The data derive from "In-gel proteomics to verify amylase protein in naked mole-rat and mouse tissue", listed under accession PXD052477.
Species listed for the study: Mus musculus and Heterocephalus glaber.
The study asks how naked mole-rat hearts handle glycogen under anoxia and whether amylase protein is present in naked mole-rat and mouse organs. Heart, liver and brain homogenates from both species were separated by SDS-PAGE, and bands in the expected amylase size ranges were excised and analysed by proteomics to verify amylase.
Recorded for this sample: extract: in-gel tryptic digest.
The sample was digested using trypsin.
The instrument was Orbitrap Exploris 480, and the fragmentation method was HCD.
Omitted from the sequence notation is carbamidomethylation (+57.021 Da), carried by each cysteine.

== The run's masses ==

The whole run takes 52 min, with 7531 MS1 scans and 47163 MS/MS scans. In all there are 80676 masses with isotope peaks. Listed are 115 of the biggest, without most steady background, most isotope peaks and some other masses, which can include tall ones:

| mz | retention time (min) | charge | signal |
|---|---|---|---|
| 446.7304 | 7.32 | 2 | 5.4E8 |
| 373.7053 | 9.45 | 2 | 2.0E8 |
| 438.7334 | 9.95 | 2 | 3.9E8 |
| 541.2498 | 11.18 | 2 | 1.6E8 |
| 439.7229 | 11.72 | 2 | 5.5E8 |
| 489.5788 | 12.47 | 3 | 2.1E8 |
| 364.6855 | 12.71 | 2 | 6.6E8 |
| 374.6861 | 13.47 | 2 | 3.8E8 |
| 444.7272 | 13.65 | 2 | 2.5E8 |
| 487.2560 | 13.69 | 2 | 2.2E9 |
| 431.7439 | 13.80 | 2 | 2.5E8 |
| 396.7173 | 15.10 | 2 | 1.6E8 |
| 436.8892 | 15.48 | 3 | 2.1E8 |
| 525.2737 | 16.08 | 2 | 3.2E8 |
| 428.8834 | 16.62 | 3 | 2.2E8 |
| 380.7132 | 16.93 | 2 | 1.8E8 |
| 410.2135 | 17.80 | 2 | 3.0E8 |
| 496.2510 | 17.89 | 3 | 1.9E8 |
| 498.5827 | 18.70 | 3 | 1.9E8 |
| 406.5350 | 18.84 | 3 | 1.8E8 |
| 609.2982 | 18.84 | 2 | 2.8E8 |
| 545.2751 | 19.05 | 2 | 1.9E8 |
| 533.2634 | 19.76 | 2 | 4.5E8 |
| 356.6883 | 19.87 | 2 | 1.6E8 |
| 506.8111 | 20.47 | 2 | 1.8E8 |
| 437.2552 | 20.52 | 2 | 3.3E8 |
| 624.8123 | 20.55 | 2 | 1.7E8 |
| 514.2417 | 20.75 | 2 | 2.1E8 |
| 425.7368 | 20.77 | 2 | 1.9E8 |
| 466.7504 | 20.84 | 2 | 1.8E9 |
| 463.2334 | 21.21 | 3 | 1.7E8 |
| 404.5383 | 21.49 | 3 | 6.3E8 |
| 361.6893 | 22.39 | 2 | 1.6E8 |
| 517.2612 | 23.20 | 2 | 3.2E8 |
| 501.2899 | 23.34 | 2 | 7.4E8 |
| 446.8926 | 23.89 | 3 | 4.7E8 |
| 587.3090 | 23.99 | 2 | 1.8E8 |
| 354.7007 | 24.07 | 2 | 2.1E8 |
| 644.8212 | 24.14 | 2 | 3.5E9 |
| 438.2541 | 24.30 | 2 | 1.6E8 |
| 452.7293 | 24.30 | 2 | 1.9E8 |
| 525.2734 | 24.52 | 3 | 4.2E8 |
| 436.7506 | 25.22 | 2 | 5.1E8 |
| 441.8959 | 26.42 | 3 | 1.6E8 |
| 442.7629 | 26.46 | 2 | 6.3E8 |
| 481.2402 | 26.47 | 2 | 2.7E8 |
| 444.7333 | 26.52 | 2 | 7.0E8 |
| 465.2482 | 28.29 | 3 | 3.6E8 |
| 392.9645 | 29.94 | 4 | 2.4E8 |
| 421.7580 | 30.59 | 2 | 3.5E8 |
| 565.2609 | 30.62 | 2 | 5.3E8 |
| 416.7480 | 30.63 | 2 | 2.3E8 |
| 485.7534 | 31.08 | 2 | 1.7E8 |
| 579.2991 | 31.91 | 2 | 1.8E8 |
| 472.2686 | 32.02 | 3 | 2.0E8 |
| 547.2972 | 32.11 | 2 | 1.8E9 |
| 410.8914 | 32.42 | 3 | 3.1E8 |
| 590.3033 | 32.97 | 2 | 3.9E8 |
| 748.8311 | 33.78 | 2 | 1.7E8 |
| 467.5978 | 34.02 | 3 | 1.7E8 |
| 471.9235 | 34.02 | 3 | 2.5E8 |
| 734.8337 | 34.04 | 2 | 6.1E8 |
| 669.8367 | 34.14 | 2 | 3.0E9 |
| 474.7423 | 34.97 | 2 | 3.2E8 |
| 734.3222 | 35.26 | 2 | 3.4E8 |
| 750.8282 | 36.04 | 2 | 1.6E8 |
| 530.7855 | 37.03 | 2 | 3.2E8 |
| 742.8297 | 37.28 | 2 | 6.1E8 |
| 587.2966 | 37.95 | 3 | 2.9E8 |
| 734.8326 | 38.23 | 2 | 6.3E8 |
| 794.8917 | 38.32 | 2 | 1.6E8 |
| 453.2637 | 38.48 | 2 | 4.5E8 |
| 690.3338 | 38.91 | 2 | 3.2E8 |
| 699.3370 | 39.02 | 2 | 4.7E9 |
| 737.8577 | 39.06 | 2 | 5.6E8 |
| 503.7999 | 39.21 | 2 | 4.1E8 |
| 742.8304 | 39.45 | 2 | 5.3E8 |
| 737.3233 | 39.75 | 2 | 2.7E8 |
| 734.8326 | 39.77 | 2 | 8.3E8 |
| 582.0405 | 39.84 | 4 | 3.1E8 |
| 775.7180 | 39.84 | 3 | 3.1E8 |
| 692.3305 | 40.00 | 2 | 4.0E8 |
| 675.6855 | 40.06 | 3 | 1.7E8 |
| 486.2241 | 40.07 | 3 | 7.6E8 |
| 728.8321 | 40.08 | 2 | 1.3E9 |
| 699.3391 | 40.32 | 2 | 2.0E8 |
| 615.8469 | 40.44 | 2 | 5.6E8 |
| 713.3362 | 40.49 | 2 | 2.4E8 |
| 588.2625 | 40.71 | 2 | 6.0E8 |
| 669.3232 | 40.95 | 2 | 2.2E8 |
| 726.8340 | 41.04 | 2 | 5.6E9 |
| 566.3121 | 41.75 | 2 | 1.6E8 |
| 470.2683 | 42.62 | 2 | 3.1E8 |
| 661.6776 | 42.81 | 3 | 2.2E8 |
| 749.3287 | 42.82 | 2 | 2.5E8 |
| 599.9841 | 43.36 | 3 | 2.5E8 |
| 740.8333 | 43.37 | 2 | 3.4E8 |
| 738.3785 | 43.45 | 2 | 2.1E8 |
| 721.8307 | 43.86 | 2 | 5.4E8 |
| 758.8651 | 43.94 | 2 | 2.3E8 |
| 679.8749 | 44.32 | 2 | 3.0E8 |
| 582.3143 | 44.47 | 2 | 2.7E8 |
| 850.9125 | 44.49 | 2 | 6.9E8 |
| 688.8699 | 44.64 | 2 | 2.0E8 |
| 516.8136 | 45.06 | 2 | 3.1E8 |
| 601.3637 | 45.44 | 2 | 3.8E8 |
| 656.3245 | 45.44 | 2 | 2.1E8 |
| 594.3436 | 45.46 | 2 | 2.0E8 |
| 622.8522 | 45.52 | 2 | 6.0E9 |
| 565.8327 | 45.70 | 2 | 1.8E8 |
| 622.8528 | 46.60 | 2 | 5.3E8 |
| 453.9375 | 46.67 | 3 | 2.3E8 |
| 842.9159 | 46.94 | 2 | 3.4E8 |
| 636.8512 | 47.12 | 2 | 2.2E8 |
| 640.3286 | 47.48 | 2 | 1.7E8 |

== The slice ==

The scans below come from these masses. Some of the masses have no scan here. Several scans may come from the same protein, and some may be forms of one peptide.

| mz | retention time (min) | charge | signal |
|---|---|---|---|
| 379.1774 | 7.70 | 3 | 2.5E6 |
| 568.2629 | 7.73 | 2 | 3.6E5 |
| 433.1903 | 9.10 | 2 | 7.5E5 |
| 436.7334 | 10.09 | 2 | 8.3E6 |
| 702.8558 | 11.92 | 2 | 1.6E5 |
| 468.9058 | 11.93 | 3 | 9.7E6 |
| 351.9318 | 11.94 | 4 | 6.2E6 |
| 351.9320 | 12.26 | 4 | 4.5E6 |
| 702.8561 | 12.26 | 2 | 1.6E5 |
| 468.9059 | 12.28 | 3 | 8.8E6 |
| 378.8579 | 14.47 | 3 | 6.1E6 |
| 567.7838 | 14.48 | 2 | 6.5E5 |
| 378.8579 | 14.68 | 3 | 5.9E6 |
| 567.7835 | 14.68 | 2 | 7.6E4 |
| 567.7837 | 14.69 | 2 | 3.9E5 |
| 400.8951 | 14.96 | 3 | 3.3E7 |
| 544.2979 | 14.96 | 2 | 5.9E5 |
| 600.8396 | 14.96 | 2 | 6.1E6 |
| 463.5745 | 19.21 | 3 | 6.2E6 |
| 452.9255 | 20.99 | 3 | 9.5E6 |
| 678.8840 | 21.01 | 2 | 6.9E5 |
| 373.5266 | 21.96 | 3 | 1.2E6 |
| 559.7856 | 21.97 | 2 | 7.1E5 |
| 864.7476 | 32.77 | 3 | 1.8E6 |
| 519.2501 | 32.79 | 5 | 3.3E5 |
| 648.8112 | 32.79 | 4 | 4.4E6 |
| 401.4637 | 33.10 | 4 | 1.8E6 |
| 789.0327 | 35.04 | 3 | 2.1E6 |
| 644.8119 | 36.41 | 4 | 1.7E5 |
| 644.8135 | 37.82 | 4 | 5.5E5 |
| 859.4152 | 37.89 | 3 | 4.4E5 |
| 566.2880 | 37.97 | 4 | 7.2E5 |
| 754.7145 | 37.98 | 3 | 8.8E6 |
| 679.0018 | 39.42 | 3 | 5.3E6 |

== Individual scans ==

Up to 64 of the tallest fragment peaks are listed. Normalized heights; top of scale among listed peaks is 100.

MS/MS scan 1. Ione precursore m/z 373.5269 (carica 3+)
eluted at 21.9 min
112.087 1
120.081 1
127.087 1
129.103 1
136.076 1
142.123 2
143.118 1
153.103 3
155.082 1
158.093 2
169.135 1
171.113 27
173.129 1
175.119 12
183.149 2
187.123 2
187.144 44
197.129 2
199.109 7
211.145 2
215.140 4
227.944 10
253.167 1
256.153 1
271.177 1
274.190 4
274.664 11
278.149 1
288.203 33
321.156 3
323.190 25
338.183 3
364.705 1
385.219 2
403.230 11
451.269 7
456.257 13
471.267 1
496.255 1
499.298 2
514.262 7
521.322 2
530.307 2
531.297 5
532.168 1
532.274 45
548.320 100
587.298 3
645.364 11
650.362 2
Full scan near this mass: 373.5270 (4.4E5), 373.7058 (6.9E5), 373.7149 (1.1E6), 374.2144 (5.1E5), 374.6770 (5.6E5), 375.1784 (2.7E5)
Best match: LRADMEEVR
Estimated confidence: 99%
From: Apolipoprotein E (APOE, G5CBM7, Heterocephalus glaber)
Annotated peaks: 175.119 (y1 +R) | 274.190 (y2 +V) | 403.230 (y3 +E) | 532.274 (y4 +E) | 456.257 (b4) | 587.298 (b5 +M) | 158.093 (y1-NH3) | 385.219 (y3-H2O) | 514.262 (y4-H2O) | 253.167 (b2-NH3) | 127.087 (b2-NH3++) | 112.087 (imm R-NH3)

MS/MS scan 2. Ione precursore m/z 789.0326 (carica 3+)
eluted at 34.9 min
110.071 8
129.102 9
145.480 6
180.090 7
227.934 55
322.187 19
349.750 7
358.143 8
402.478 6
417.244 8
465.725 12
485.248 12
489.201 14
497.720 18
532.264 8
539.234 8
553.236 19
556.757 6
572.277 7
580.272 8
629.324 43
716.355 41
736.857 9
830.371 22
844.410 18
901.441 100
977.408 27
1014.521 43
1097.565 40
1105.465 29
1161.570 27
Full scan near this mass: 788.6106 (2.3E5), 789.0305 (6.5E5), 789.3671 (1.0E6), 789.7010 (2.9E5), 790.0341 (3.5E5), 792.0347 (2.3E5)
Best match: LAHYSEEM(+15.99)QVM(+15.99)LGQSPDELR
Estimated confidence: 99%
From: Apolipoprotein E (APOE, G5CBM7, Heterocephalus glaber)
Annotated peaks: 417.244 (y3 +ELR) | 532.264 (y4 +D) | 629.324 (y5 +P) | 716.355 (y6 +S) | 844.410 (y7 +Q) | 901.441 (y8 +G) | 1014.521 (y9 +L) | 1161.570 (y10 +M(+15.99)) | 322.187 (b3 +LAH) | 485.248 (b4 +Y) | 572.277 (b5 +S) | 830.371 (b7 +EE) | 977.408 (b8 +M(+15.99)) | 489.201 (b8++) | 1105.465 (b9 +Q) | 553.236 (b9++) | 1097.565 (y10-CH4SO) | 110.071 (imm H)

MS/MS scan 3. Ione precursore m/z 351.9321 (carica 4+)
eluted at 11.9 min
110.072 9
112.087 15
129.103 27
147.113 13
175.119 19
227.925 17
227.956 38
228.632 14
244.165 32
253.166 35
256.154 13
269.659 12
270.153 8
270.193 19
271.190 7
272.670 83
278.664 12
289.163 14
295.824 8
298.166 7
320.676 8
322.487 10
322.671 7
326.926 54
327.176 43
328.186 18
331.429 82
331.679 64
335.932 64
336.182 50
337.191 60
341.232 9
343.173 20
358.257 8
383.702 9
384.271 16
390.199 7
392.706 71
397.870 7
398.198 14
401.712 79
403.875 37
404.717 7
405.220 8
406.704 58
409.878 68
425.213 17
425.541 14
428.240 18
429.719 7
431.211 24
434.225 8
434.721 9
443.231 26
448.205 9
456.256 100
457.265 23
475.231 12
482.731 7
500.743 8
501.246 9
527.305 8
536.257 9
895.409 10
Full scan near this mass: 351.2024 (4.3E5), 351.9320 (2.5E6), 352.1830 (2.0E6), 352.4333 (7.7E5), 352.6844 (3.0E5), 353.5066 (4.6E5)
Best match: LRADM(+15.99)EEVRNR
Estimated confidence: 99%
From: Apolipoprotein E (APOE, G5CBM7, Heterocephalus glaber)
Annotated peaks: 175.119 (y1 +R) | 289.163 (y2 +N) | 272.670 (y4++ +VR) | 337.191 (y5++ +E) | 401.712 (y6++ +E) | 475.231 (y7++ +M(+15.99)) | 431.211 (y10+++ +RAD) | 270.193 (b2 +LR) | 341.232 (b3 +A) | 456.256 (b4 +D) | 228.632 (b4++) | 428.240 (y3-NH3) | 527.305 (y4-NH3) | 328.186 (y5-H2O++) | 392.706 (y6-H2O++) | 443.231 (y7-CH4SO++) | 253.166 (b2-NH3) | 335.932 (p-CH4SO++++) | 343.173 (internal RAD) | 112.087 (imm R-NH3) | 336.182 (p-CH4SO++++ isotope)

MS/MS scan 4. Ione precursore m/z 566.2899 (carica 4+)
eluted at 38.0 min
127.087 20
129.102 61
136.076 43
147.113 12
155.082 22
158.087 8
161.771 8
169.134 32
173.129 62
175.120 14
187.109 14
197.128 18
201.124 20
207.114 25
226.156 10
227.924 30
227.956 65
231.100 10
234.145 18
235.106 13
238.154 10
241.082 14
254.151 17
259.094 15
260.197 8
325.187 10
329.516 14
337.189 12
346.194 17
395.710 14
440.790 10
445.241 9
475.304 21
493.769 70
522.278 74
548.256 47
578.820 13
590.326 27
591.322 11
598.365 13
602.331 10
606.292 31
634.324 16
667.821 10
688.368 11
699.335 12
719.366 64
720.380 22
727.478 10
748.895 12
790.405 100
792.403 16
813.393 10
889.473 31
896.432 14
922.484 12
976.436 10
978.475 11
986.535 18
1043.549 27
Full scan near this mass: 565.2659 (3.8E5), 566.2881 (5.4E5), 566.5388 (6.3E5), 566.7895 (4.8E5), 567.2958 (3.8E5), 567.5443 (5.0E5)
Best match: AYKNELEEELGPVAEDTKAR
Estimated confidence: 99%
From: Apolipoprotein E (APOE, G5CBM7, Heterocephalus glaber)
Annotated peaks: 175.120 (y1 +R) | 475.304 (y4 +TKA) | 238.154 (y4++) | 590.326 (y5 +D) | 790.405 (y7 +AE) | 395.710 (y7++) | 889.473 (y8 +V) | 445.241 (y8++) | 986.535 (y9 +P) | 493.769 (y9++) | 329.516 (y9+++) | 1043.549 (y10 +G) | 522.278 (y10++) | 578.820 (y11++ +L) | 235.106 (b2 +AY) | 606.292 (b5 +KNE) | 719.366 (b6 +L) | 207.114 (a2) | 127.087 (internal GP-CO) | 155.082 (internal GP) | 169.134 (internal PV-CO) | 197.128 (internal PV) | 231.100 (internal EE-CO) | 241.082 (internal EE-H2O) | 254.151 (internal GPV) | 259.094 (internal EE) | 325.187 (internal GPVA) | 136.076 (imm Y)

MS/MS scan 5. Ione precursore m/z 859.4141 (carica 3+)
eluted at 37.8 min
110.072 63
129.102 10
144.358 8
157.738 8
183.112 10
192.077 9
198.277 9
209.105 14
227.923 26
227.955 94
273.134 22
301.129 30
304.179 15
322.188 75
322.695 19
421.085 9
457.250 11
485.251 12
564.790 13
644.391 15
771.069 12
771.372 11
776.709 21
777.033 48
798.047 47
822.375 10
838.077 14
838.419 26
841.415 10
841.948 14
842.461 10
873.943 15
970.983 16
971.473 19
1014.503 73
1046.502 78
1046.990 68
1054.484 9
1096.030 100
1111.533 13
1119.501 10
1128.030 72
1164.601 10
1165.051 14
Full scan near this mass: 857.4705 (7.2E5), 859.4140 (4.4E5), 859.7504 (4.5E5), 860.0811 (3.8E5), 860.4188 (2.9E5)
Best match: LAHYSEEM(+15.99)QVMLGQSPDELRAR
Estimated confidence: 35%
Alternative assignments: LAHYSEEMQVM(+15.99)LGQSPDELRAR (20%)
The doubt is over which residue is modified.
From: Apolipoprotein E (APOE, G5CBM7, Heterocephalus glaber), if the peptide is right
Annotated peaks (top candidate): 644.391 (y5) | 322.695 (y5++) | 564.790 (y10++) | 873.943 (y15++) | 1046.502 (y18++ +SEE) | 1128.030 (y19++ +Y) | 322.188 (b3 +LAH) | 485.251 (b4 +Y) | 1111.533 (y10-NH3) | 1014.503 (y18-CH4SO++) | 1096.030 (y19-CH4SO++) | 1119.501 (y19-NH3++) | 304.179 (b3-H2O) | 838.077 (p-CH4SO+++) | 110.072 (imm H)

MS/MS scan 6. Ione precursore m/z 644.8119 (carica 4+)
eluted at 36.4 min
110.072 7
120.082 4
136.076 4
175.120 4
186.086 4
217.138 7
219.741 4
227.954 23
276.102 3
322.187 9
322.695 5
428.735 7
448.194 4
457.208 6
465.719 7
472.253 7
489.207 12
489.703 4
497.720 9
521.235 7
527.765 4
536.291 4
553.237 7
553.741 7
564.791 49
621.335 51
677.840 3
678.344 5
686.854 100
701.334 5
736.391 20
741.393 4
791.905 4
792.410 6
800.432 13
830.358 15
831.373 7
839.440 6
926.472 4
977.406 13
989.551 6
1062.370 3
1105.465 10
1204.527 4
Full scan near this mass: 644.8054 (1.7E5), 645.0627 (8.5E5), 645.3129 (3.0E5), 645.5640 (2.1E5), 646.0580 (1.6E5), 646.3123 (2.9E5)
Against scan 2, this peptide measures about 211.14 Da heavier. Shared peaks include scan 2's b3, b7, b8, b8++, b9 and b9++.
Best match: LAHYSEEM(+15.99)QVMLGQSPDELRAR
Estimated confidence: 99%
From: Apolipoprotein E (APOE, G5CBM7, Heterocephalus glaber)
Annotated peaks: 175.120 (y1 +R) | 322.695 (y5++) | 428.735 (y7++ +PD) | 472.253 (y8++ +S) | 536.291 (y9++ +Q) | 564.791 (y10++ +G) | 621.335 (y11++ +L) | 686.854 (y12++ +M) | 736.391 (y13++ +V) | 322.187 (b3 +LAH) | 701.334 (b6 +YSE) | 830.358 (b7 +E) | 977.406 (b8 +M(+15.99)) | 489.207 (b8++) | 1105.465 (b9 +Q) | 553.237 (b9++) | 1204.527 (b10 +V) | 741.393 (y6-H2O) | 839.440 (y7-NH3) | 926.472 (y8-NH3) | 527.765 (y9-NH3++) | 677.840 (y12-H2O++) | 678.344 (y12-NH3++) | 791.905 (y14-NH3++) | 186.086 (internal GQ) | 276.102 (internal M(+15.99)Q) | 110.072 (imm H) | 136.076 (imm Y) | 553.741 (b9++ isotope) | 792.410 (y14-NH3++ isotope)

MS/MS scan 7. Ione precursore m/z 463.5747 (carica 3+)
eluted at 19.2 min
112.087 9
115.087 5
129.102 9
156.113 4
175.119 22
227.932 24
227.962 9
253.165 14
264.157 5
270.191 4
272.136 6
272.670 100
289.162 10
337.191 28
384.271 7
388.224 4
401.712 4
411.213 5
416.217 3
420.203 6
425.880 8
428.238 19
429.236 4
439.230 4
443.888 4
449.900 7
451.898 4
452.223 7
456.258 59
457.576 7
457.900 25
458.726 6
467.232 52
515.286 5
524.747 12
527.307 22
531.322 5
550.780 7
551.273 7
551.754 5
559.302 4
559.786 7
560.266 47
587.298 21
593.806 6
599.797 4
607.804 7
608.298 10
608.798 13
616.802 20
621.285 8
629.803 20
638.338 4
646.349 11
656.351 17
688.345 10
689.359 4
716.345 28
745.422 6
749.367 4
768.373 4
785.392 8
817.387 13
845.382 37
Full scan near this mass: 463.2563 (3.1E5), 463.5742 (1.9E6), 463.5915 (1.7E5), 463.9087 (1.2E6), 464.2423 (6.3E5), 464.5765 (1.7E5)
Against scan 3, this peptide measures about 16.00 Da lighter. Recurring here: scan 3's b2, b4, y1, y2, y4++, y5++ and y6++. Shifted by that mass, divided by the ion's charge: scan 3's y7++ to 467.232, y10+++ to 425.880.
Best match: LRADMEEVRNR
Estimated confidence: 99%
From: Apolipoprotein E (APOE, G5CBM7, Heterocephalus glaber)
Annotated peaks: 175.119 (y1 +R) | 289.162 (y2 +N) | 272.670 (y4++ +VR) | 337.191 (y5++ +E) | 401.712 (y6++ +E) | 467.232 (y7++ +M) | 524.747 (y8++ +D) | 560.266 (y9++ +A) | 425.880 (y10+++ +R) | 270.191 (b2 +LR) | 456.258 (b4 +AD) | 587.298 (b5 +M) | 716.345 (b6 +E) | 845.382 (b7 +E) | 550.780 (b9++ +VR) | 607.804 (b10++ +N) | 272.136 (y2-NH3) | 428.238 (y3-NH3) | 527.307 (y4-NH3) | 264.157 (y4-NH3++) | 656.351 (y5-NH3) | 785.392 (y6-NH3) | 551.754 (y9-NH3++) | 629.803 (y10-NH3++) | 253.165 (b2-NH3) | 439.230 (b4-NH3) | 559.302 (a5) | 688.345 (a6) | 817.387 (a7) | 457.576 (p-H2O+++) | 457.900 (p-NH3+++) | 112.087 (imm R-NH3)

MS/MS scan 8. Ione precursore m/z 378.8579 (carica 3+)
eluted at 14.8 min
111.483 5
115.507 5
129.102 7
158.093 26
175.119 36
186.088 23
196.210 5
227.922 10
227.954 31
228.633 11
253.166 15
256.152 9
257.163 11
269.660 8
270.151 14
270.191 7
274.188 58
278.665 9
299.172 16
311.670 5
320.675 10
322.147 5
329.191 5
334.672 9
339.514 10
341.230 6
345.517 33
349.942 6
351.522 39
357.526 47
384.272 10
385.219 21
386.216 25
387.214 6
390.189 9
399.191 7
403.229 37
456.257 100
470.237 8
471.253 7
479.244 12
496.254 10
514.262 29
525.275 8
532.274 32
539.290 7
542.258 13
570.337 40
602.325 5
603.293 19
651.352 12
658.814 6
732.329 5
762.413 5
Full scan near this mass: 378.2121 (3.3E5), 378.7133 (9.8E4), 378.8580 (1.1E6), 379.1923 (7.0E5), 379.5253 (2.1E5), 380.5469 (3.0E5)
Against scan 1, this peptide measures about 15.99 Da heavier. Shared peaks include that scan's b4, y1, y2, y3 and y4. Shifted by that mass: that scan's b5 to 603.293.
Best match: LRADM(+15.99)EEVR
Estimated confidence: 99%
From: Apolipoprotein E (APOE, G5CBM7, Heterocephalus glaber)
Annotated peaks: 175.119 (y1 +R) | 274.188 (y2 +V) | 403.229 (y3 +E) | 532.274 (y4 +E) | 270.191 (b2 +LR) | 341.230 (b3 +A) | 456.257 (b4 +D) | 228.633 (b4++) | 603.293 (b5 +M(+15.99)) | 732.329 (b6 +E) | 158.093 (y1-NH3) | 257.163 (y2-NH3) | 385.219 (y3-H2O) | 514.262 (y4-H2O) | 253.166 (b2-NH3) | 357.526 (p-CH4SO+++)
Apparently also in the isolation window: NALAGPGR (2+), giving 186.088 (b2) | 299.172 (b3) | 329.191 (y3) | 386.216 (y4) | 570.337 (y6)

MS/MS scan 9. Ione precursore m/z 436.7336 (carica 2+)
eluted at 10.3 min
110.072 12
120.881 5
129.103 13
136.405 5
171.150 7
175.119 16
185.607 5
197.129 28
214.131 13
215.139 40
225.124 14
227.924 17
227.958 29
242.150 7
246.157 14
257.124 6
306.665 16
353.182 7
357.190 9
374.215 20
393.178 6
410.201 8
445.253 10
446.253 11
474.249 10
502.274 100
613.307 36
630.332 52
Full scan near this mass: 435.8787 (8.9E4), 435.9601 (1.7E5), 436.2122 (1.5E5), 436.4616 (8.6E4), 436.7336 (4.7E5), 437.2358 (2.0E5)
Best match: ELQGAQAR
Estimated confidence: 99%
From: Apolipoprotein E (APOE, G5CBM7, Heterocephalus glaber)
Annotated peaks: 175.119 (y1 +R) | 246.157 (y2 +A) | 374.215 (y3 +Q) | 445.253 (y4 +A) | 502.274 (y5 +G) | 630.332 (y6 +Q) | 357.190 (y3-NH3) | 613.307 (y6-NH3) | 225.124 (b2-H2O) | 353.182 (b3-H2O) | 410.201 (b4-H2O) | 215.139 (a2) | 242.150 (internal LQ) | 257.124 (internal QGA)

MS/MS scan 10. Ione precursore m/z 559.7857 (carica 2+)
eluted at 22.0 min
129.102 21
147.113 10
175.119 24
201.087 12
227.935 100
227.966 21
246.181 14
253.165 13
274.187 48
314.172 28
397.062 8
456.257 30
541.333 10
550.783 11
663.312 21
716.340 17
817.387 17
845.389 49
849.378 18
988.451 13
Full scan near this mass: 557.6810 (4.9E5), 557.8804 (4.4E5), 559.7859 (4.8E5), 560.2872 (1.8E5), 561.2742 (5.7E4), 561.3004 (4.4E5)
The same neutral mass as scan 1, at another charge and at about the same time. Recurring here: that scan's b4, y1 and y2.
Best match: LRADMEEVR
Estimated confidence: 99%
From: Apolipoprotein E (APOE, G5CBM7, Heterocephalus glaber)
Annotated peaks: 175.119 (y1 +R) | 274.187 (y2 +V) | 663.312 (y5 +MEE) | 849.378 (y7 +AD) | 456.257 (b4) | 716.340 (b6 +ME) | 845.389 (b7 +E) | 988.451 (y8-NH3) | 253.165 (b2-NH3) | 817.387 (a7) | 550.783 (p-H2O++)

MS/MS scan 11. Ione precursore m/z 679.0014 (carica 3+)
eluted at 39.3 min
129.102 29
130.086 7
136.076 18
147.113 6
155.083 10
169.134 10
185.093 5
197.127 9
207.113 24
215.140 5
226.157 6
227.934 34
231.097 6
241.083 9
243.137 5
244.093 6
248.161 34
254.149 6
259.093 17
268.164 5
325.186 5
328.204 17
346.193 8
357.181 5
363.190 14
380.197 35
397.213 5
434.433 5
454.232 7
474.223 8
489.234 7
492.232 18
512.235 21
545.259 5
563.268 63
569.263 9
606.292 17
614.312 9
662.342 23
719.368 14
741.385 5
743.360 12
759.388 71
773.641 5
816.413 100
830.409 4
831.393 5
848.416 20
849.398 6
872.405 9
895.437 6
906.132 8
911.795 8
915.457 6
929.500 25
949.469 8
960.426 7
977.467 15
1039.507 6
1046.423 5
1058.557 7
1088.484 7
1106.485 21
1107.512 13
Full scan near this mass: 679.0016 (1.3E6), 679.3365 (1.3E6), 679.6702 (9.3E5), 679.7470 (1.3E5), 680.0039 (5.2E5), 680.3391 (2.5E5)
Compared with scan 4, the neutral mass is about 227.15 Da lighter. Shared peaks include that scan's b5 and b6. Moved by the same mass, divided by the ion's charge: scan 4's y4 to 248.161 (y2 here), y7 to 563.268 (y5 here), y9 to 759.388 (y7 here), y9++ to 380.197 (y7++ here), y10 to 816.413 (y8 here).
Best match: AYKNELEEELGPVAEDTK
Estimated confidence: 99%
From: Apolipoprotein E (APOE, G5CBM7, Heterocephalus glaber)
Annotated peaks: 147.113 (y1 +K) | 248.161 (y2 +T) | 363.190 (y3 +D) | 492.232 (y4 +E) | 563.268 (y5 +A) | 662.342 (y6 +V) | 759.388 (y7 +P) | 380.197 (y7++) | 816.413 (y8 +G) | 929.500 (y9 +L) | 1058.557 (y10 +E) | 606.292 (b5) | 719.368 (b6 +L) | 848.416 (b7 +E) | 977.467 (b8 +E) | 489.234 (b8++) | 1106.485 (b9 +E) | 129.102 (y1-H2O) | 130.086 (y1-NH3) | 474.223 (y4-H2O) | 545.259 (y5-H2O) | 741.385 (y7-H2O) | 830.409 (b7-H2O) | 831.393 (b7-NH3) | 960.426 (b8-NH3) | 1088.484 (b9-H2O) | 207.113 (a2) | 949.469 (a8) | 155.083 (internal GP) | 169.134 (internal PV-CO) | 197.127 (internal PV) | 215.140 (internal EL-CO) | 231.097 (internal EE-CO) | 241.083 (internal EE-H2O) | 243.137 (internal EL) | 244.093 (internal NE) | 254.149 (internal GPV) | 259.093 (internal EE) | 268.164 (internal LGP) | 325.186 (internal GPVA) | 357.181 (internal NEL) | 512.235 (internal PVAED) | 136.076 (imm Y)

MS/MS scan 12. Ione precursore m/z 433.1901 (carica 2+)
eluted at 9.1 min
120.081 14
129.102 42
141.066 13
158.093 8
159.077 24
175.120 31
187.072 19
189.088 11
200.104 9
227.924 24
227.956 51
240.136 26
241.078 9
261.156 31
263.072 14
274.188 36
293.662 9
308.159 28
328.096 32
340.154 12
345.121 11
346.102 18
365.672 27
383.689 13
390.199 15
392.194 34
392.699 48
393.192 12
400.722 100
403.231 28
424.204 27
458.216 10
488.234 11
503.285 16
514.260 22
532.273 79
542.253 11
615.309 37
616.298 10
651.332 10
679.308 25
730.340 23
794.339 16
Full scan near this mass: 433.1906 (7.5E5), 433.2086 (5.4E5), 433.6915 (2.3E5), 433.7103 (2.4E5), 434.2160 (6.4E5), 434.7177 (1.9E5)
Compared with scan 8, the neutral mass is about 269.19 Da lighter. The peaks in common include scan 8's y1, y2, y3 and y4. Shifted by that mass: that scan's b4 to 187.072 (b2 here).
Best match: ADM(+15.99)EEVR
Estimated confidence: 99%
From: Apolipoprotein E (APOE, G5CBM7, Heterocephalus glaber)
Annotated peaks: 175.120 (y1 +R) | 274.188 (y2 +V) | 403.231 (y3 +E) | 532.273 (y4 +E) | 679.308 (y5 +M(+15.99)) | 340.154 (y5++) | 794.339 (y6 +D) | 187.072 (b2 +AD) | 158.093 (y1-NH3) | 514.260 (y4-H2O) | 615.309 (y5-CH4SO) | 308.159 (y5-CH4SO++) | 730.340 (y6-CH4SO) | 159.077 (a2)

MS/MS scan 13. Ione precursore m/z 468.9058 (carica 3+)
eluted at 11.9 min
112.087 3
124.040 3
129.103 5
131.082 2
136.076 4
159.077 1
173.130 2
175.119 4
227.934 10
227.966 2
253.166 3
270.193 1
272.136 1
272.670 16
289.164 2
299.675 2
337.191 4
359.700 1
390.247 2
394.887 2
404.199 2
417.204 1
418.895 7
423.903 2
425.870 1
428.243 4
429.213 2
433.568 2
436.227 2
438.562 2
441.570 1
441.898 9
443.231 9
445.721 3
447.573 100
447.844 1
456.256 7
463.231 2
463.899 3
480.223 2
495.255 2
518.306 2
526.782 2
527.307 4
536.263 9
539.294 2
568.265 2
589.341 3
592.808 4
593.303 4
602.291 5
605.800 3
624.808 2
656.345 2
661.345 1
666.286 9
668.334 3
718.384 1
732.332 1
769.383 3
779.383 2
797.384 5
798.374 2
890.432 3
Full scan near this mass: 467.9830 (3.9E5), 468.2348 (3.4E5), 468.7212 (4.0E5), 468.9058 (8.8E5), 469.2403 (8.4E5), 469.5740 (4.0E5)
Same neutral mass as scan 3, at another charge and at about the same time. The peaks in common include that scan's b2, b4, y1, y2, y4++ and y5++.
Best match: LRADM(+15.99)EEVRNR
Estimated confidence: 99%
From: Apolipoprotein E (APOE, G5CBM7, Heterocephalus glaber)
Annotated peaks: 175.119 (y1 +R) | 289.164 (y2 +N) | 272.670 (y4++ +VR) | 337.191 (y5++ +E) | 568.265 (y9++) | 270.193 (b2 +LR) | 456.256 (b4 +AD) | 732.332 (b6 +M(+15.99)E) | 272.136 (y2-NH3) | 428.243 (y3-NH3) | 527.307 (y4-NH3) | 656.345 (y5-NH3) | 536.263 (y9-CH4SO++) | 253.166 (b2-NH3) | 539.294 (b5-CH4SO) | 668.334 (b6-CH4SO) | 797.384 (b7-CH4SO) | 447.573 (p-CH4SO+++) | 463.231 (p-NH3+++) | 112.087 (imm R-NH3)

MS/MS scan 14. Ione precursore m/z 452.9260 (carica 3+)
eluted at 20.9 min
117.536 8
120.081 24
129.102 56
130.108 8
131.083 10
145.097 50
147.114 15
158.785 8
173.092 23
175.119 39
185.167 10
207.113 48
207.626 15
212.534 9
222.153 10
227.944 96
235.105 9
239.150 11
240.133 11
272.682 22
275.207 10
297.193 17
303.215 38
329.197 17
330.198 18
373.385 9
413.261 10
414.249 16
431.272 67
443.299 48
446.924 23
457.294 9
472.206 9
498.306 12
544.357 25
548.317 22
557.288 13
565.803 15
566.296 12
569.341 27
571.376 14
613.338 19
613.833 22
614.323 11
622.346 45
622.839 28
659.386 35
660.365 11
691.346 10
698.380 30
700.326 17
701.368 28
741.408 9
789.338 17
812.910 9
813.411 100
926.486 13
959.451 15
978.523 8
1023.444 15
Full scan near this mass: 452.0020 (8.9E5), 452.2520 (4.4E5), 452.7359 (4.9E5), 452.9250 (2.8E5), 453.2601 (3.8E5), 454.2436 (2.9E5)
Best match: LLRDAEDLQKR
Estimated confidence: 99%
From: Apolipoprotein E (APOE, G5CBM7, Heterocephalus glaber)
Annotated peaks: 175.119 (y1 +R) | 303.215 (y2 +K) | 431.272 (y3 +Q) | 544.357 (y4 +L) | 272.682 (y4++) | 659.386 (y5 +D) | 330.198 (y5++) | 565.803 (y9++) | 622.346 (y10++ +L) | 498.306 (b4) | 569.341 (b5 +A) | 698.380 (b6 +E) | 813.411 (b7 +D) | 926.486 (b8 +L) | 413.261 (y3-H2O) | 414.249 (y3-NH3) | 207.626 (y3-NH3++) | 557.288 (y9-NH3++) | 613.338 (y10-H2O++) | 613.833 (y10-NH3++) | 446.924 (p-H2O+++)

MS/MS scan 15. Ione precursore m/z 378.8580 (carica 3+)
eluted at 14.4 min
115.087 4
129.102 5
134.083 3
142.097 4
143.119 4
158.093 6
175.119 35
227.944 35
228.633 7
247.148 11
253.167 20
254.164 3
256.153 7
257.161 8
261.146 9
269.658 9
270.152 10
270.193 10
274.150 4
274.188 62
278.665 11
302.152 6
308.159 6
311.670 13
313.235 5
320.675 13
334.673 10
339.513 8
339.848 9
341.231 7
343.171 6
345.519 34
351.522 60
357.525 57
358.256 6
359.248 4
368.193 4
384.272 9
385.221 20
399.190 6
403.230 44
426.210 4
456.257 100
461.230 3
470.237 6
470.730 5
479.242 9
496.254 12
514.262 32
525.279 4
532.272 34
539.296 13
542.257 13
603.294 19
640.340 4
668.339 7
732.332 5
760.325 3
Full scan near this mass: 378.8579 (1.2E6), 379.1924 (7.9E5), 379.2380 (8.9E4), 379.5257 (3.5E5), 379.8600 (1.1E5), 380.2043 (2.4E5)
The same precursor as scan 8 and at about the same time. Shared peaks include scan 8's b4, b4++, b5, b6, y1, y2, y3 and y4.
Best match: LRADM(+15.99)EEVR
Estimated confidence: 99%
From: Apolipoprotein E (APOE, G5CBM7, Heterocephalus glaber)
Annotated peaks: 175.119 (y1 +R) | 274.188 (y2 +V) | 403.230 (y3 +E) | 532.272 (y4 +E) | 270.193 (b2 +LR) | 341.231 (b3 +A) | 456.257 (b4 +D) | 228.633 (b4++) | 603.294 (b5 +M(+15.99)) | 302.152 (b5++) | 732.332 (b6 +E) | 158.093 (y1-NH3) | 257.161 (y2-NH3) | 385.221 (y3-H2O) | 514.262 (y4-H2O) | 253.167 (b2-NH3) | 539.296 (b5-CH4SO) | 668.339 (b6-CH4SO) | 313.235 (a3) | 357.525 (p-CH4SO+++) | 343.171 (internal RAD)

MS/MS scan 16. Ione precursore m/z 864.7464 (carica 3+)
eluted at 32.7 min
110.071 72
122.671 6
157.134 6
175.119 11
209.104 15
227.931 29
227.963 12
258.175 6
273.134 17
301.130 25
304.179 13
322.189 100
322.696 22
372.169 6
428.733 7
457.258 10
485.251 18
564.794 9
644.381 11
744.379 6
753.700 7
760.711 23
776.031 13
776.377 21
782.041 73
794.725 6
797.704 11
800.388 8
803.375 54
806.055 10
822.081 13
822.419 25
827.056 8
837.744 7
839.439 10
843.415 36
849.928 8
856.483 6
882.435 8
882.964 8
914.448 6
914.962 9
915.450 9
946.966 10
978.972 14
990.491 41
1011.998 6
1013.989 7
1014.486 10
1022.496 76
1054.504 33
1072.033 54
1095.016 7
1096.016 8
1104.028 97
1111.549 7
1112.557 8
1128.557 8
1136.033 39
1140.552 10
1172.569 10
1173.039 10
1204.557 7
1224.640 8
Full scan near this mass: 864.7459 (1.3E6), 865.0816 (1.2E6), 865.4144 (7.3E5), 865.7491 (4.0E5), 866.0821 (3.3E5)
Against scan 6, this peptide measures about 16.00 Da heavier. Shared peaks include that scan's b3, y1, y5++, y7++ and y10++. Shifted by that mass, divided by the ion's charge: scan 6's y13++ to 744.379.
Best match: LAHYSEEM(+15.99)QVM(+15.99)LGQSPDELRAR
Estimated confidence: 90%
From: Apolipoprotein E (APOE, G5CBM7, Heterocephalus glaber)
Annotated peaks: 175.119 (y1 +R) | 258.175 (y4++ +LRA) | 644.381 (y5 +E) | 322.696 (y5++) | 428.733 (y7++ +PD) | 564.794 (y10++ +GQS) | 744.379 (y13++ +VM(+15.99)L) | 1054.504 (y18++) | 1136.033 (y19++ +Y) | 1204.557 (y20++ +H) | 803.375 (y20+++) | 827.056 (y21+++ +A) | 322.189 (b3 +LAH) | 485.251 (b4 +Y) | 839.439 (y7-NH3) | 1111.549 (y10-NH3) | 1224.640 (y11-NH3) | 1022.496 (y18-CH4SO++) | 1104.028 (y19-CH4SO++) | 304.179 (b3-H2O) | 157.134 (a2) | 457.258 (a4) | 843.415 (p-CH4SO+++) | 372.169 (internal AHY) | 110.071 (imm H) | 1112.557 (y10-NH3 isotope)

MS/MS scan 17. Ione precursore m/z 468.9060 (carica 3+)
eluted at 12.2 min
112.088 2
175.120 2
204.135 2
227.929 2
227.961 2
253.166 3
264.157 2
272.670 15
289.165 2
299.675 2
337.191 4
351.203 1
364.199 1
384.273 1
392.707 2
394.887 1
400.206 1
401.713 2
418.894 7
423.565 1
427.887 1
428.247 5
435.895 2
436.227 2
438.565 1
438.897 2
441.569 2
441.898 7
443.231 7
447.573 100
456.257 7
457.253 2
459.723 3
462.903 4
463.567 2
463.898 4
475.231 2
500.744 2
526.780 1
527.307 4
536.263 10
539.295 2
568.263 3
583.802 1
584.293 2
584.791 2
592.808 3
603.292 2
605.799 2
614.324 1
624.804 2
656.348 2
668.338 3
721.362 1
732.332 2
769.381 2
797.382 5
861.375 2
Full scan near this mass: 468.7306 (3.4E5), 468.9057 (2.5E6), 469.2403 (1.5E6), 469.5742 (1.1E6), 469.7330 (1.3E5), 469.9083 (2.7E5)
Same precursor as scan 13 and at about the same time. Recurring here: that scan's b4, b6, y1, y2, y4++, y5++ and y9++.
Best match: LRADM(+15.99)EEVRNR
Estimated confidence: 99%
From: Apolipoprotein E (APOE, G5CBM7, Heterocephalus glaber)
Annotated peaks: 175.120 (y1 +R) | 289.165 (y2 +N) | 272.670 (y4++ +VR) | 337.191 (y5++ +E) | 401.713 (y6++ +E) | 475.231 (y7++ +M(+15.99)) | 568.263 (y9++ +AD) | 456.257 (b4) | 603.292 (b5 +M(+15.99)) | 732.332 (b6 +E) | 861.375 (b7 +E) | 527.307 (y4-NH3) | 264.157 (y4-NH3++) | 656.348 (y5-NH3) | 392.707 (y6-H2O++) | 443.231 (y7-CH4SO++) | 536.263 (y9-CH4SO++) | 253.166 (b2-NH3) | 539.295 (b5-CH4SO) | 668.338 (b6-CH4SO) | 797.382 (b7-CH4SO) | 447.573 (p-CH4SO+++) | 462.903 (p-H2O+++) | 112.088 (imm R-NH3)

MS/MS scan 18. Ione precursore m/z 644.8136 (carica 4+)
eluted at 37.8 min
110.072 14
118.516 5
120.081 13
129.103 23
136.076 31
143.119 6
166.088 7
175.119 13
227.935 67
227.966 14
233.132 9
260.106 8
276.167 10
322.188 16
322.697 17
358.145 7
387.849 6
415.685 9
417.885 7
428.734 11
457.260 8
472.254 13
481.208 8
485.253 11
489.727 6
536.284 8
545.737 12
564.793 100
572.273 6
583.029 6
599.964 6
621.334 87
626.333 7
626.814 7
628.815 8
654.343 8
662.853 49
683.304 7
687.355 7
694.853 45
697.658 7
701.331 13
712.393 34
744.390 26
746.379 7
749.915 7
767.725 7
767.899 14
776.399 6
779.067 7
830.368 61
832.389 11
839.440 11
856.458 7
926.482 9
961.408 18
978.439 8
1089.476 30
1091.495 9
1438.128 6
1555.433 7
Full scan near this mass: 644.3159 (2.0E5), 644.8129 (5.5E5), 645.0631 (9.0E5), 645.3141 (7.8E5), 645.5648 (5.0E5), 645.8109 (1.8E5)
Same precursor as scan 6. A modification may sit on another residue here, which would move the fragments between the two sites. Shared peaks include that scan's b7, y1, y5++, y7++, y8++, y9++, y10++ and y11++.
Best match: LAHYSEEMQVM(+15.99)LGQSPDELRAR
Estimated confidence: 99%
From: Apolipoprotein E (APOE, G5CBM7, Heterocephalus glaber)
Annotated peaks: 175.119 (y1 +R) | 322.697 (y5++) | 856.458 (y7 +PD) | 428.734 (y7++) | 472.254 (y8++ +S) | 536.284 (y9++ +Q) | 564.793 (y10++ +G) | 621.334 (y11++ +L) | 694.853 (y12++ +M(+15.99)) | 744.390 (y13++ +V) | 322.188 (b3 +LAH) | 485.253 (b4 +Y) | 572.273 (b5 +S) | 701.331 (b6 +E) | 830.368 (b7 +E) | 415.685 (b7++) | 961.408 (b8 +M) | 481.208 (b8++) | 1089.476 (b9 +Q) | 839.440 (y7-NH3) | 926.482 (y8-NH3) | 662.853 (y12-CH4SO++) | 683.304 (b6-H2O) | 457.260 (a4) | 628.815 (p-CH4SO++++) | 260.106 (internal MQ) | 110.072 (imm H) | 136.076 (imm Y)

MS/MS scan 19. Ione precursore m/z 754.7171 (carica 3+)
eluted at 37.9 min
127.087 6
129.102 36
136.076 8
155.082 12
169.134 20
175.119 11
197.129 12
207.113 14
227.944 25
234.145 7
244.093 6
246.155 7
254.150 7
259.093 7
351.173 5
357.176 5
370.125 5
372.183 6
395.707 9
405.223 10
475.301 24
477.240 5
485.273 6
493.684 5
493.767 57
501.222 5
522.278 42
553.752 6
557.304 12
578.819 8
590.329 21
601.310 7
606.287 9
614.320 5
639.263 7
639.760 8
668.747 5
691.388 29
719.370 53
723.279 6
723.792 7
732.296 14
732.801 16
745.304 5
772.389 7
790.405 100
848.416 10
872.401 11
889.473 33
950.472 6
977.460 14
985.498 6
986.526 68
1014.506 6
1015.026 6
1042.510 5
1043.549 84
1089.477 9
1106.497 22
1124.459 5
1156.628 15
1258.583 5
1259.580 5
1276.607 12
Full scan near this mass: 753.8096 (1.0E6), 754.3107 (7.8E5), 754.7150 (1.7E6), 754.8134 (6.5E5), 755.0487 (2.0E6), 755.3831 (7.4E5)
Same neutral mass as scan 4, in a different charge state and at about the same time. Shared peaks include scan 4's y7, y7++, y8, y9, y9++, y10, y10++ and y11++.
Best match: AYKNELEEELGPVAEDTKAR
Estimated confidence: 99%
From: Apolipoprotein E (APOE, G5CBM7, Heterocephalus glaber)
Annotated peaks: 175.119 (y1 +R) | 246.155 (y2 +A) | 475.301 (y4 +TK) | 590.329 (y5 +D) | 790.405 (y7 +AE) | 395.707 (y7++) | 889.473 (y8 +V) | 986.526 (y9 +P) | 493.767 (y9++) | 1043.549 (y10 +G) | 522.278 (y10++) | 1156.628 (y11 +L) | 578.819 (y11++) | 950.472 (y17++) | 1014.506 (y18++ +K) | 477.240 (b4) | 606.287 (b5 +E) | 719.370 (b6 +L) | 848.416 (b7 +E) | 977.460 (b8 +E) | 1106.497 (b9 +E) | 553.752 (b9++) | 1276.607 (b11 +LG) | 772.389 (b14++ +PVA) | 1089.477 (b9-NH3) | 1258.583 (b11-H2O) | 1259.580 (b11-NH3) | 207.113 (a2) | 127.087 (internal GP-CO) | 155.082 (internal GP) | 169.134 (internal PV-CO) | 197.129 (internal PV) | 244.093 (internal NE) | 254.150 (internal GPV) | 259.093 (internal EE) | 357.176 (internal NEL) | 485.273 (internal KNEL) | 501.222 (internal ELEE) | 136.076 (imm Y)

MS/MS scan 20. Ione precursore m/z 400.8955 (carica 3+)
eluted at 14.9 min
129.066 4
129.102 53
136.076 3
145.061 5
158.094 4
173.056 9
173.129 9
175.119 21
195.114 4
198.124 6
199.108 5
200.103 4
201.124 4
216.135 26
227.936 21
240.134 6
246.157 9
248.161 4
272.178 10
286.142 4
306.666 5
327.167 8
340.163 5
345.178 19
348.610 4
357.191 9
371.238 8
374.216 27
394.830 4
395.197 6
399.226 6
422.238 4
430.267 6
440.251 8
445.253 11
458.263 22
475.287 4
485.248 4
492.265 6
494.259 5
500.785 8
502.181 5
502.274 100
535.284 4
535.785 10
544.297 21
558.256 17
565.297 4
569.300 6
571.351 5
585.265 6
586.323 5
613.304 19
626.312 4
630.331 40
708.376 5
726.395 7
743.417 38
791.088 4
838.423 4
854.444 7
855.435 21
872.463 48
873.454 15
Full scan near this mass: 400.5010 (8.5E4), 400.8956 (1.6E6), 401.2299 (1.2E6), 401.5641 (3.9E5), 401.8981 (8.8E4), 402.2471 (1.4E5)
Relative to scan 9, this peptide measures about 328.21 Da heavier. Recurring here: that scan's y1, y2, y3, y4, y5 and y6.
Best match: LSKELQGAQAR
Estimated confidence: 99%
From: Apolipoprotein E (APOE, G5CBM7, Heterocephalus glaber)
Annotated peaks: 175.119 (y1 +R) | 246.157 (y2 +A) | 374.216 (y3 +Q) | 445.253 (y4 +A) | 502.274 (y5 +G) | 630.331 (y6 +Q) | 743.417 (y7 +L) | 872.463 (y8 +E) | 500.785 (y9++ +K) | 544.297 (y10++ +S) | 201.124 (b2 +LS) | 458.263 (b4 +KE) | 571.351 (b5 +L) | 158.094 (y1-NH3) | 357.191 (y3-NH3) | 485.248 (y5-NH3) | 613.304 (y6-NH3) | 726.395 (y7-NH3) | 854.444 (y8-H2O) | 855.435 (y8-NH3) | 492.265 (y9-NH3++) | 535.785 (y10-NH3++) | 440.251 (b4-H2O) | 173.129 (a2) | 430.267 (a4) | 129.066 (internal GA) | 198.124 (internal SK-H2O) | 200.103 (internal AQ) | 216.135 (internal SK) | 327.167 (internal SKE-H2O) | 345.178 (internal SKE)

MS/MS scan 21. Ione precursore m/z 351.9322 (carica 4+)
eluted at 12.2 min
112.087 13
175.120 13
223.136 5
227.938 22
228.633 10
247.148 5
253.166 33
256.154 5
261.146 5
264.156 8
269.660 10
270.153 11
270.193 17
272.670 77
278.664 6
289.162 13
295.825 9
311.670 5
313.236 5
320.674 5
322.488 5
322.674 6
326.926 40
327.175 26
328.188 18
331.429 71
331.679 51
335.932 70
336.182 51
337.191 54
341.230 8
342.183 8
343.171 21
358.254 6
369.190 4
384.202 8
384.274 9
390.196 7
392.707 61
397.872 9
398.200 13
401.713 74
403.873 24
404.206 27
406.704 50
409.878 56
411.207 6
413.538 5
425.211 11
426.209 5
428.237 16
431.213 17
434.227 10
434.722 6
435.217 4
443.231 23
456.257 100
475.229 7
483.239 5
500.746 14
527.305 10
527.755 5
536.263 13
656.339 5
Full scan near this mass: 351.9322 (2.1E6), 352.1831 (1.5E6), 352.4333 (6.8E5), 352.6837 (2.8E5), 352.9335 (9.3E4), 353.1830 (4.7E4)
The same precursor as scan 3 and at about the same time. Recurring here: that scan's b4++, y1, y2, y4++, y5++, y6++, y7++ and y10+++.
Best match: LRADM(+15.99)EEVRNR
Estimated confidence: 99%
From: Apolipoprotein E (APOE, G5CBM7, Heterocephalus glaber)
Annotated peaks: 175.120 (y1 +R) | 289.162 (y2 +N) | 223.136 (y3++ +R) | 272.670 (y4++ +V) | 337.191 (y5++ +E) | 401.713 (y6++ +E) | 475.229 (y7++ +M(+15.99)) | 431.213 (y10+++ +RAD) | 270.193 (b2 +LR) | 341.230 (b3 +A) | 456.257 (b4 +D) | 228.633 (b4++) | 428.237 (y3-NH3) | 527.305 (y4-NH3) | 264.156 (y4-NH3++) | 328.188 (y5-H2O++) | 392.707 (y6-H2O++) | 443.231 (y7-CH4SO++) | 253.166 (b2-NH3) | 313.236 (a3) | 335.932 (p-CH4SO++++) | 343.171 (internal RAD) | 112.087 (imm R-NH3) | 336.182 (p-CH4SO++++ isotope)

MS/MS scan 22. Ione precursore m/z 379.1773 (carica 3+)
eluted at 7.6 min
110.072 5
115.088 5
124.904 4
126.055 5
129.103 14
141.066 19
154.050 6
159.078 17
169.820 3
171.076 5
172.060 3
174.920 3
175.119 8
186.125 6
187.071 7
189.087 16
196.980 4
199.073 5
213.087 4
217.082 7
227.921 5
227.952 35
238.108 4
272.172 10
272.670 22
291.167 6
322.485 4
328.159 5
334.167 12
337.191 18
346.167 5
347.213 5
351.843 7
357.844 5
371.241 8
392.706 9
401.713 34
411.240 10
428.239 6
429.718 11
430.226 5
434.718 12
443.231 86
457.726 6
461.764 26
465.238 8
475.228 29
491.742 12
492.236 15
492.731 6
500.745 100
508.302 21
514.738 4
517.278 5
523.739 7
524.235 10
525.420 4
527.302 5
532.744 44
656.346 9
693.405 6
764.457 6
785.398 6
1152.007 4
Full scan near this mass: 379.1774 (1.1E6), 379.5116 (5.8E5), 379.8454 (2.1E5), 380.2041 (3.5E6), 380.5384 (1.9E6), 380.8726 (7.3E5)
Relative to scan 13, this peptide measures about 269.19 Da lighter. Recurring here: that scan's y1, y4++ and y5++. Shifted by that mass: that scan's b4 to 187.071 (b2 here).
Best match: ADM(+15.99)EEVRNR
Estimated confidence: 99%
From: Apolipoprotein E (APOE, G5CBM7, Heterocephalus glaber)
Annotated peaks: 175.119 (y1 +R) | 272.670 (y4++ +VRN) | 337.191 (y5++ +E) | 401.713 (y6++ +E) | 475.228 (y7++ +M(+15.99)) | 532.744 (y8++ +D) | 187.071 (b2 +AD) | 428.239 (y3-NH3) | 527.302 (y4-NH3) | 656.346 (y5-NH3) | 785.398 (y6-NH3) | 392.706 (y6-H2O++) | 443.231 (y7-CH4SO++) | 500.745 (y8-CH4SO++) | 523.739 (y8-H2O++) | 524.235 (y8-NH3++) | 159.078 (a2) | 357.844 (p-CH4SO+++)

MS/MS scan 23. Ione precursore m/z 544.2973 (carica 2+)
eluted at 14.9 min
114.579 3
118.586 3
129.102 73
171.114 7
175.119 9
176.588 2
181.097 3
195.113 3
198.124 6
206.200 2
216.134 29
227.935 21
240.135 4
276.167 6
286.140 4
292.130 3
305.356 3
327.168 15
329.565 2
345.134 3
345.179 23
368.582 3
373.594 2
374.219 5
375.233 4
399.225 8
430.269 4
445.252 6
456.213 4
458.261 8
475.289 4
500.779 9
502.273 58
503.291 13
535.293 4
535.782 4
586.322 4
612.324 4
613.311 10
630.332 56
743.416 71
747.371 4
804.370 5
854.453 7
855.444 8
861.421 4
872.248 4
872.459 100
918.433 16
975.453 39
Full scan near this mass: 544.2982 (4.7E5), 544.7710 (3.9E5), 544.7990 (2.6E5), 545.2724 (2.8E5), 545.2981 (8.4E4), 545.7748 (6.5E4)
Relative to scan 20, this peptide measures about 113.08 Da lighter. The two peak together, so the shorter may have broken off the longer in the ion source. The peaks in common include that scan's y1, y3, y4, y5, y6, y7, y8 and y9++. Shifted by that mass: scan 20's b4 to 345.179 (b3 here), b5 to 458.261 (b4 here).
Best match: SKELQGAQAR
Estimated confidence: 99%
From: Apolipoprotein E (APOE, G5CBM7, Heterocephalus glaber)
Annotated peaks: 175.119 (y1 +R) | 374.219 (y3 +QA) | 445.252 (y4 +A) | 502.273 (y5 +G) | 630.332 (y6 +Q) | 743.416 (y7 +L) | 872.459 (y8 +E) | 500.779 (y9++ +K) | 216.134 (b2 +SK) | 345.179 (b3 +E) | 458.261 (b4 +L) | 586.322 (b5 +Q) | 613.311 (y6-NH3) | 854.453 (y8-H2O) | 198.124 (b2-H2O) | 327.168 (b3-H2O) | 430.269 (a4) | 535.293 (p-H2O++) | 535.782 (p-NH3++)

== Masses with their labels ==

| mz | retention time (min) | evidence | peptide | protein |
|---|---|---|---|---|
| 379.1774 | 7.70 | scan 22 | ADM(+15.99)EEVRNR | APOE |
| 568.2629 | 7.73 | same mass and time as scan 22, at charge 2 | ADM(+15.99)EEVRNR | APOE |
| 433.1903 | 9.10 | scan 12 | ADM(+15.99)EEVR | APOE |
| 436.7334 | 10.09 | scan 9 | ELQGAQAR | APOE |
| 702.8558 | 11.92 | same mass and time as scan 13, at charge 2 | LRADM(+15.99)EEVRNR | APOE |
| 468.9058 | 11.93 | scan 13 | LRADM(+15.99)EEVRNR | APOE |
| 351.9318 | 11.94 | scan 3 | LRADM(+15.99)EEVRNR | APOE |
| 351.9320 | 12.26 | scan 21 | LRADM(+15.99)EEVRNR | APOE |
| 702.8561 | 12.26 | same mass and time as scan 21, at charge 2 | LRADM(+15.99)EEVRNR | APOE |
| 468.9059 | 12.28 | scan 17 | LRADM(+15.99)EEVRNR | APOE |
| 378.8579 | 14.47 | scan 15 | LRADM(+15.99)EEVR | APOE |
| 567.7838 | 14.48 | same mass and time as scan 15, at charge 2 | LRADM(+15.99)EEVR | APOE |
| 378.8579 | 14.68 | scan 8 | LRADM(+15.99)EEVR | APOE |
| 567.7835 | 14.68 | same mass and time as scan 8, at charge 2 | LRADM(+15.99)EEVR | APOE |
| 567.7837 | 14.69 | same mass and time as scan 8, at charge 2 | LRADM(+15.99)EEVR | APOE |
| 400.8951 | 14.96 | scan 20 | LSKELQGAQAR | APOE |
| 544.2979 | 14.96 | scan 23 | SKELQGAQAR | APOE |
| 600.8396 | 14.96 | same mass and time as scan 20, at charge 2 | LSKELQGAQAR | APOE |
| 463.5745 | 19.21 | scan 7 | LRADMEEVRNR | APOE |
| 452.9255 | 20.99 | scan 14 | LLRDAEDLQKR | APOE |
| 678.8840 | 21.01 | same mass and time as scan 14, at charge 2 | LLRDAEDLQKR | APOE |
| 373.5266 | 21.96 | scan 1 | LRADMEEVR | APOE |
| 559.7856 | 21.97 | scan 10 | LRADMEEVR | APOE |
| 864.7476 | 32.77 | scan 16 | LAHYSEEM(+15.99)QVM(+15.99)LGQSPDELRAR | APOE |
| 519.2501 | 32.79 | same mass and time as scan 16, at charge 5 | LAHYSEEM(+15.99)QVM(+15.99)LGQSPDELRAR | APOE |
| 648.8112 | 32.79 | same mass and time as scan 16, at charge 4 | LAHYSEEM(+15.99)QVM(+15.99)LGQSPDELRAR | APOE |
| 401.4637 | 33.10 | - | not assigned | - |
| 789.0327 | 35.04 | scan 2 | LAHYSEEM(+15.99)QVM(+15.99)LGQSPDELR | APOE |
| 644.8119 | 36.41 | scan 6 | LAHYSEEM(+15.99)QVMLGQSPDELRAR | APOE |
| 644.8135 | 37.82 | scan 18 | LAHYSEEMQVM(+15.99)LGQSPDELRAR | APOE |
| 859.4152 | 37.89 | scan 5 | LAHYSEEM(+15.99)QVMLGQSPDELRAR (only a guess) | APOE, if the peptide is right |
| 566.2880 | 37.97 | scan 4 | AYKNELEEELGPVAEDTKAR | APOE |
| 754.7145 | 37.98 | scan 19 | AYKNELEEELGPVAEDTKAR | APOE |
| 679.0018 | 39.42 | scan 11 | AYKNELEEELGPVAEDTK | APOE |

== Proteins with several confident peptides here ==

- Scans 1, 2, 3, 4, 6, 7, 8, 9, 10, 11, 12, 13, 14, 15, 16, 17, 18, 19, 20, 21, 22 and 23: 12 peptides of Apolipoprotein E (APOE, G5CBM7, Heterocephalus glaber). These scans cover residues 85-148 and 160-170 of its 299 residues. Scan 5 may belong here too.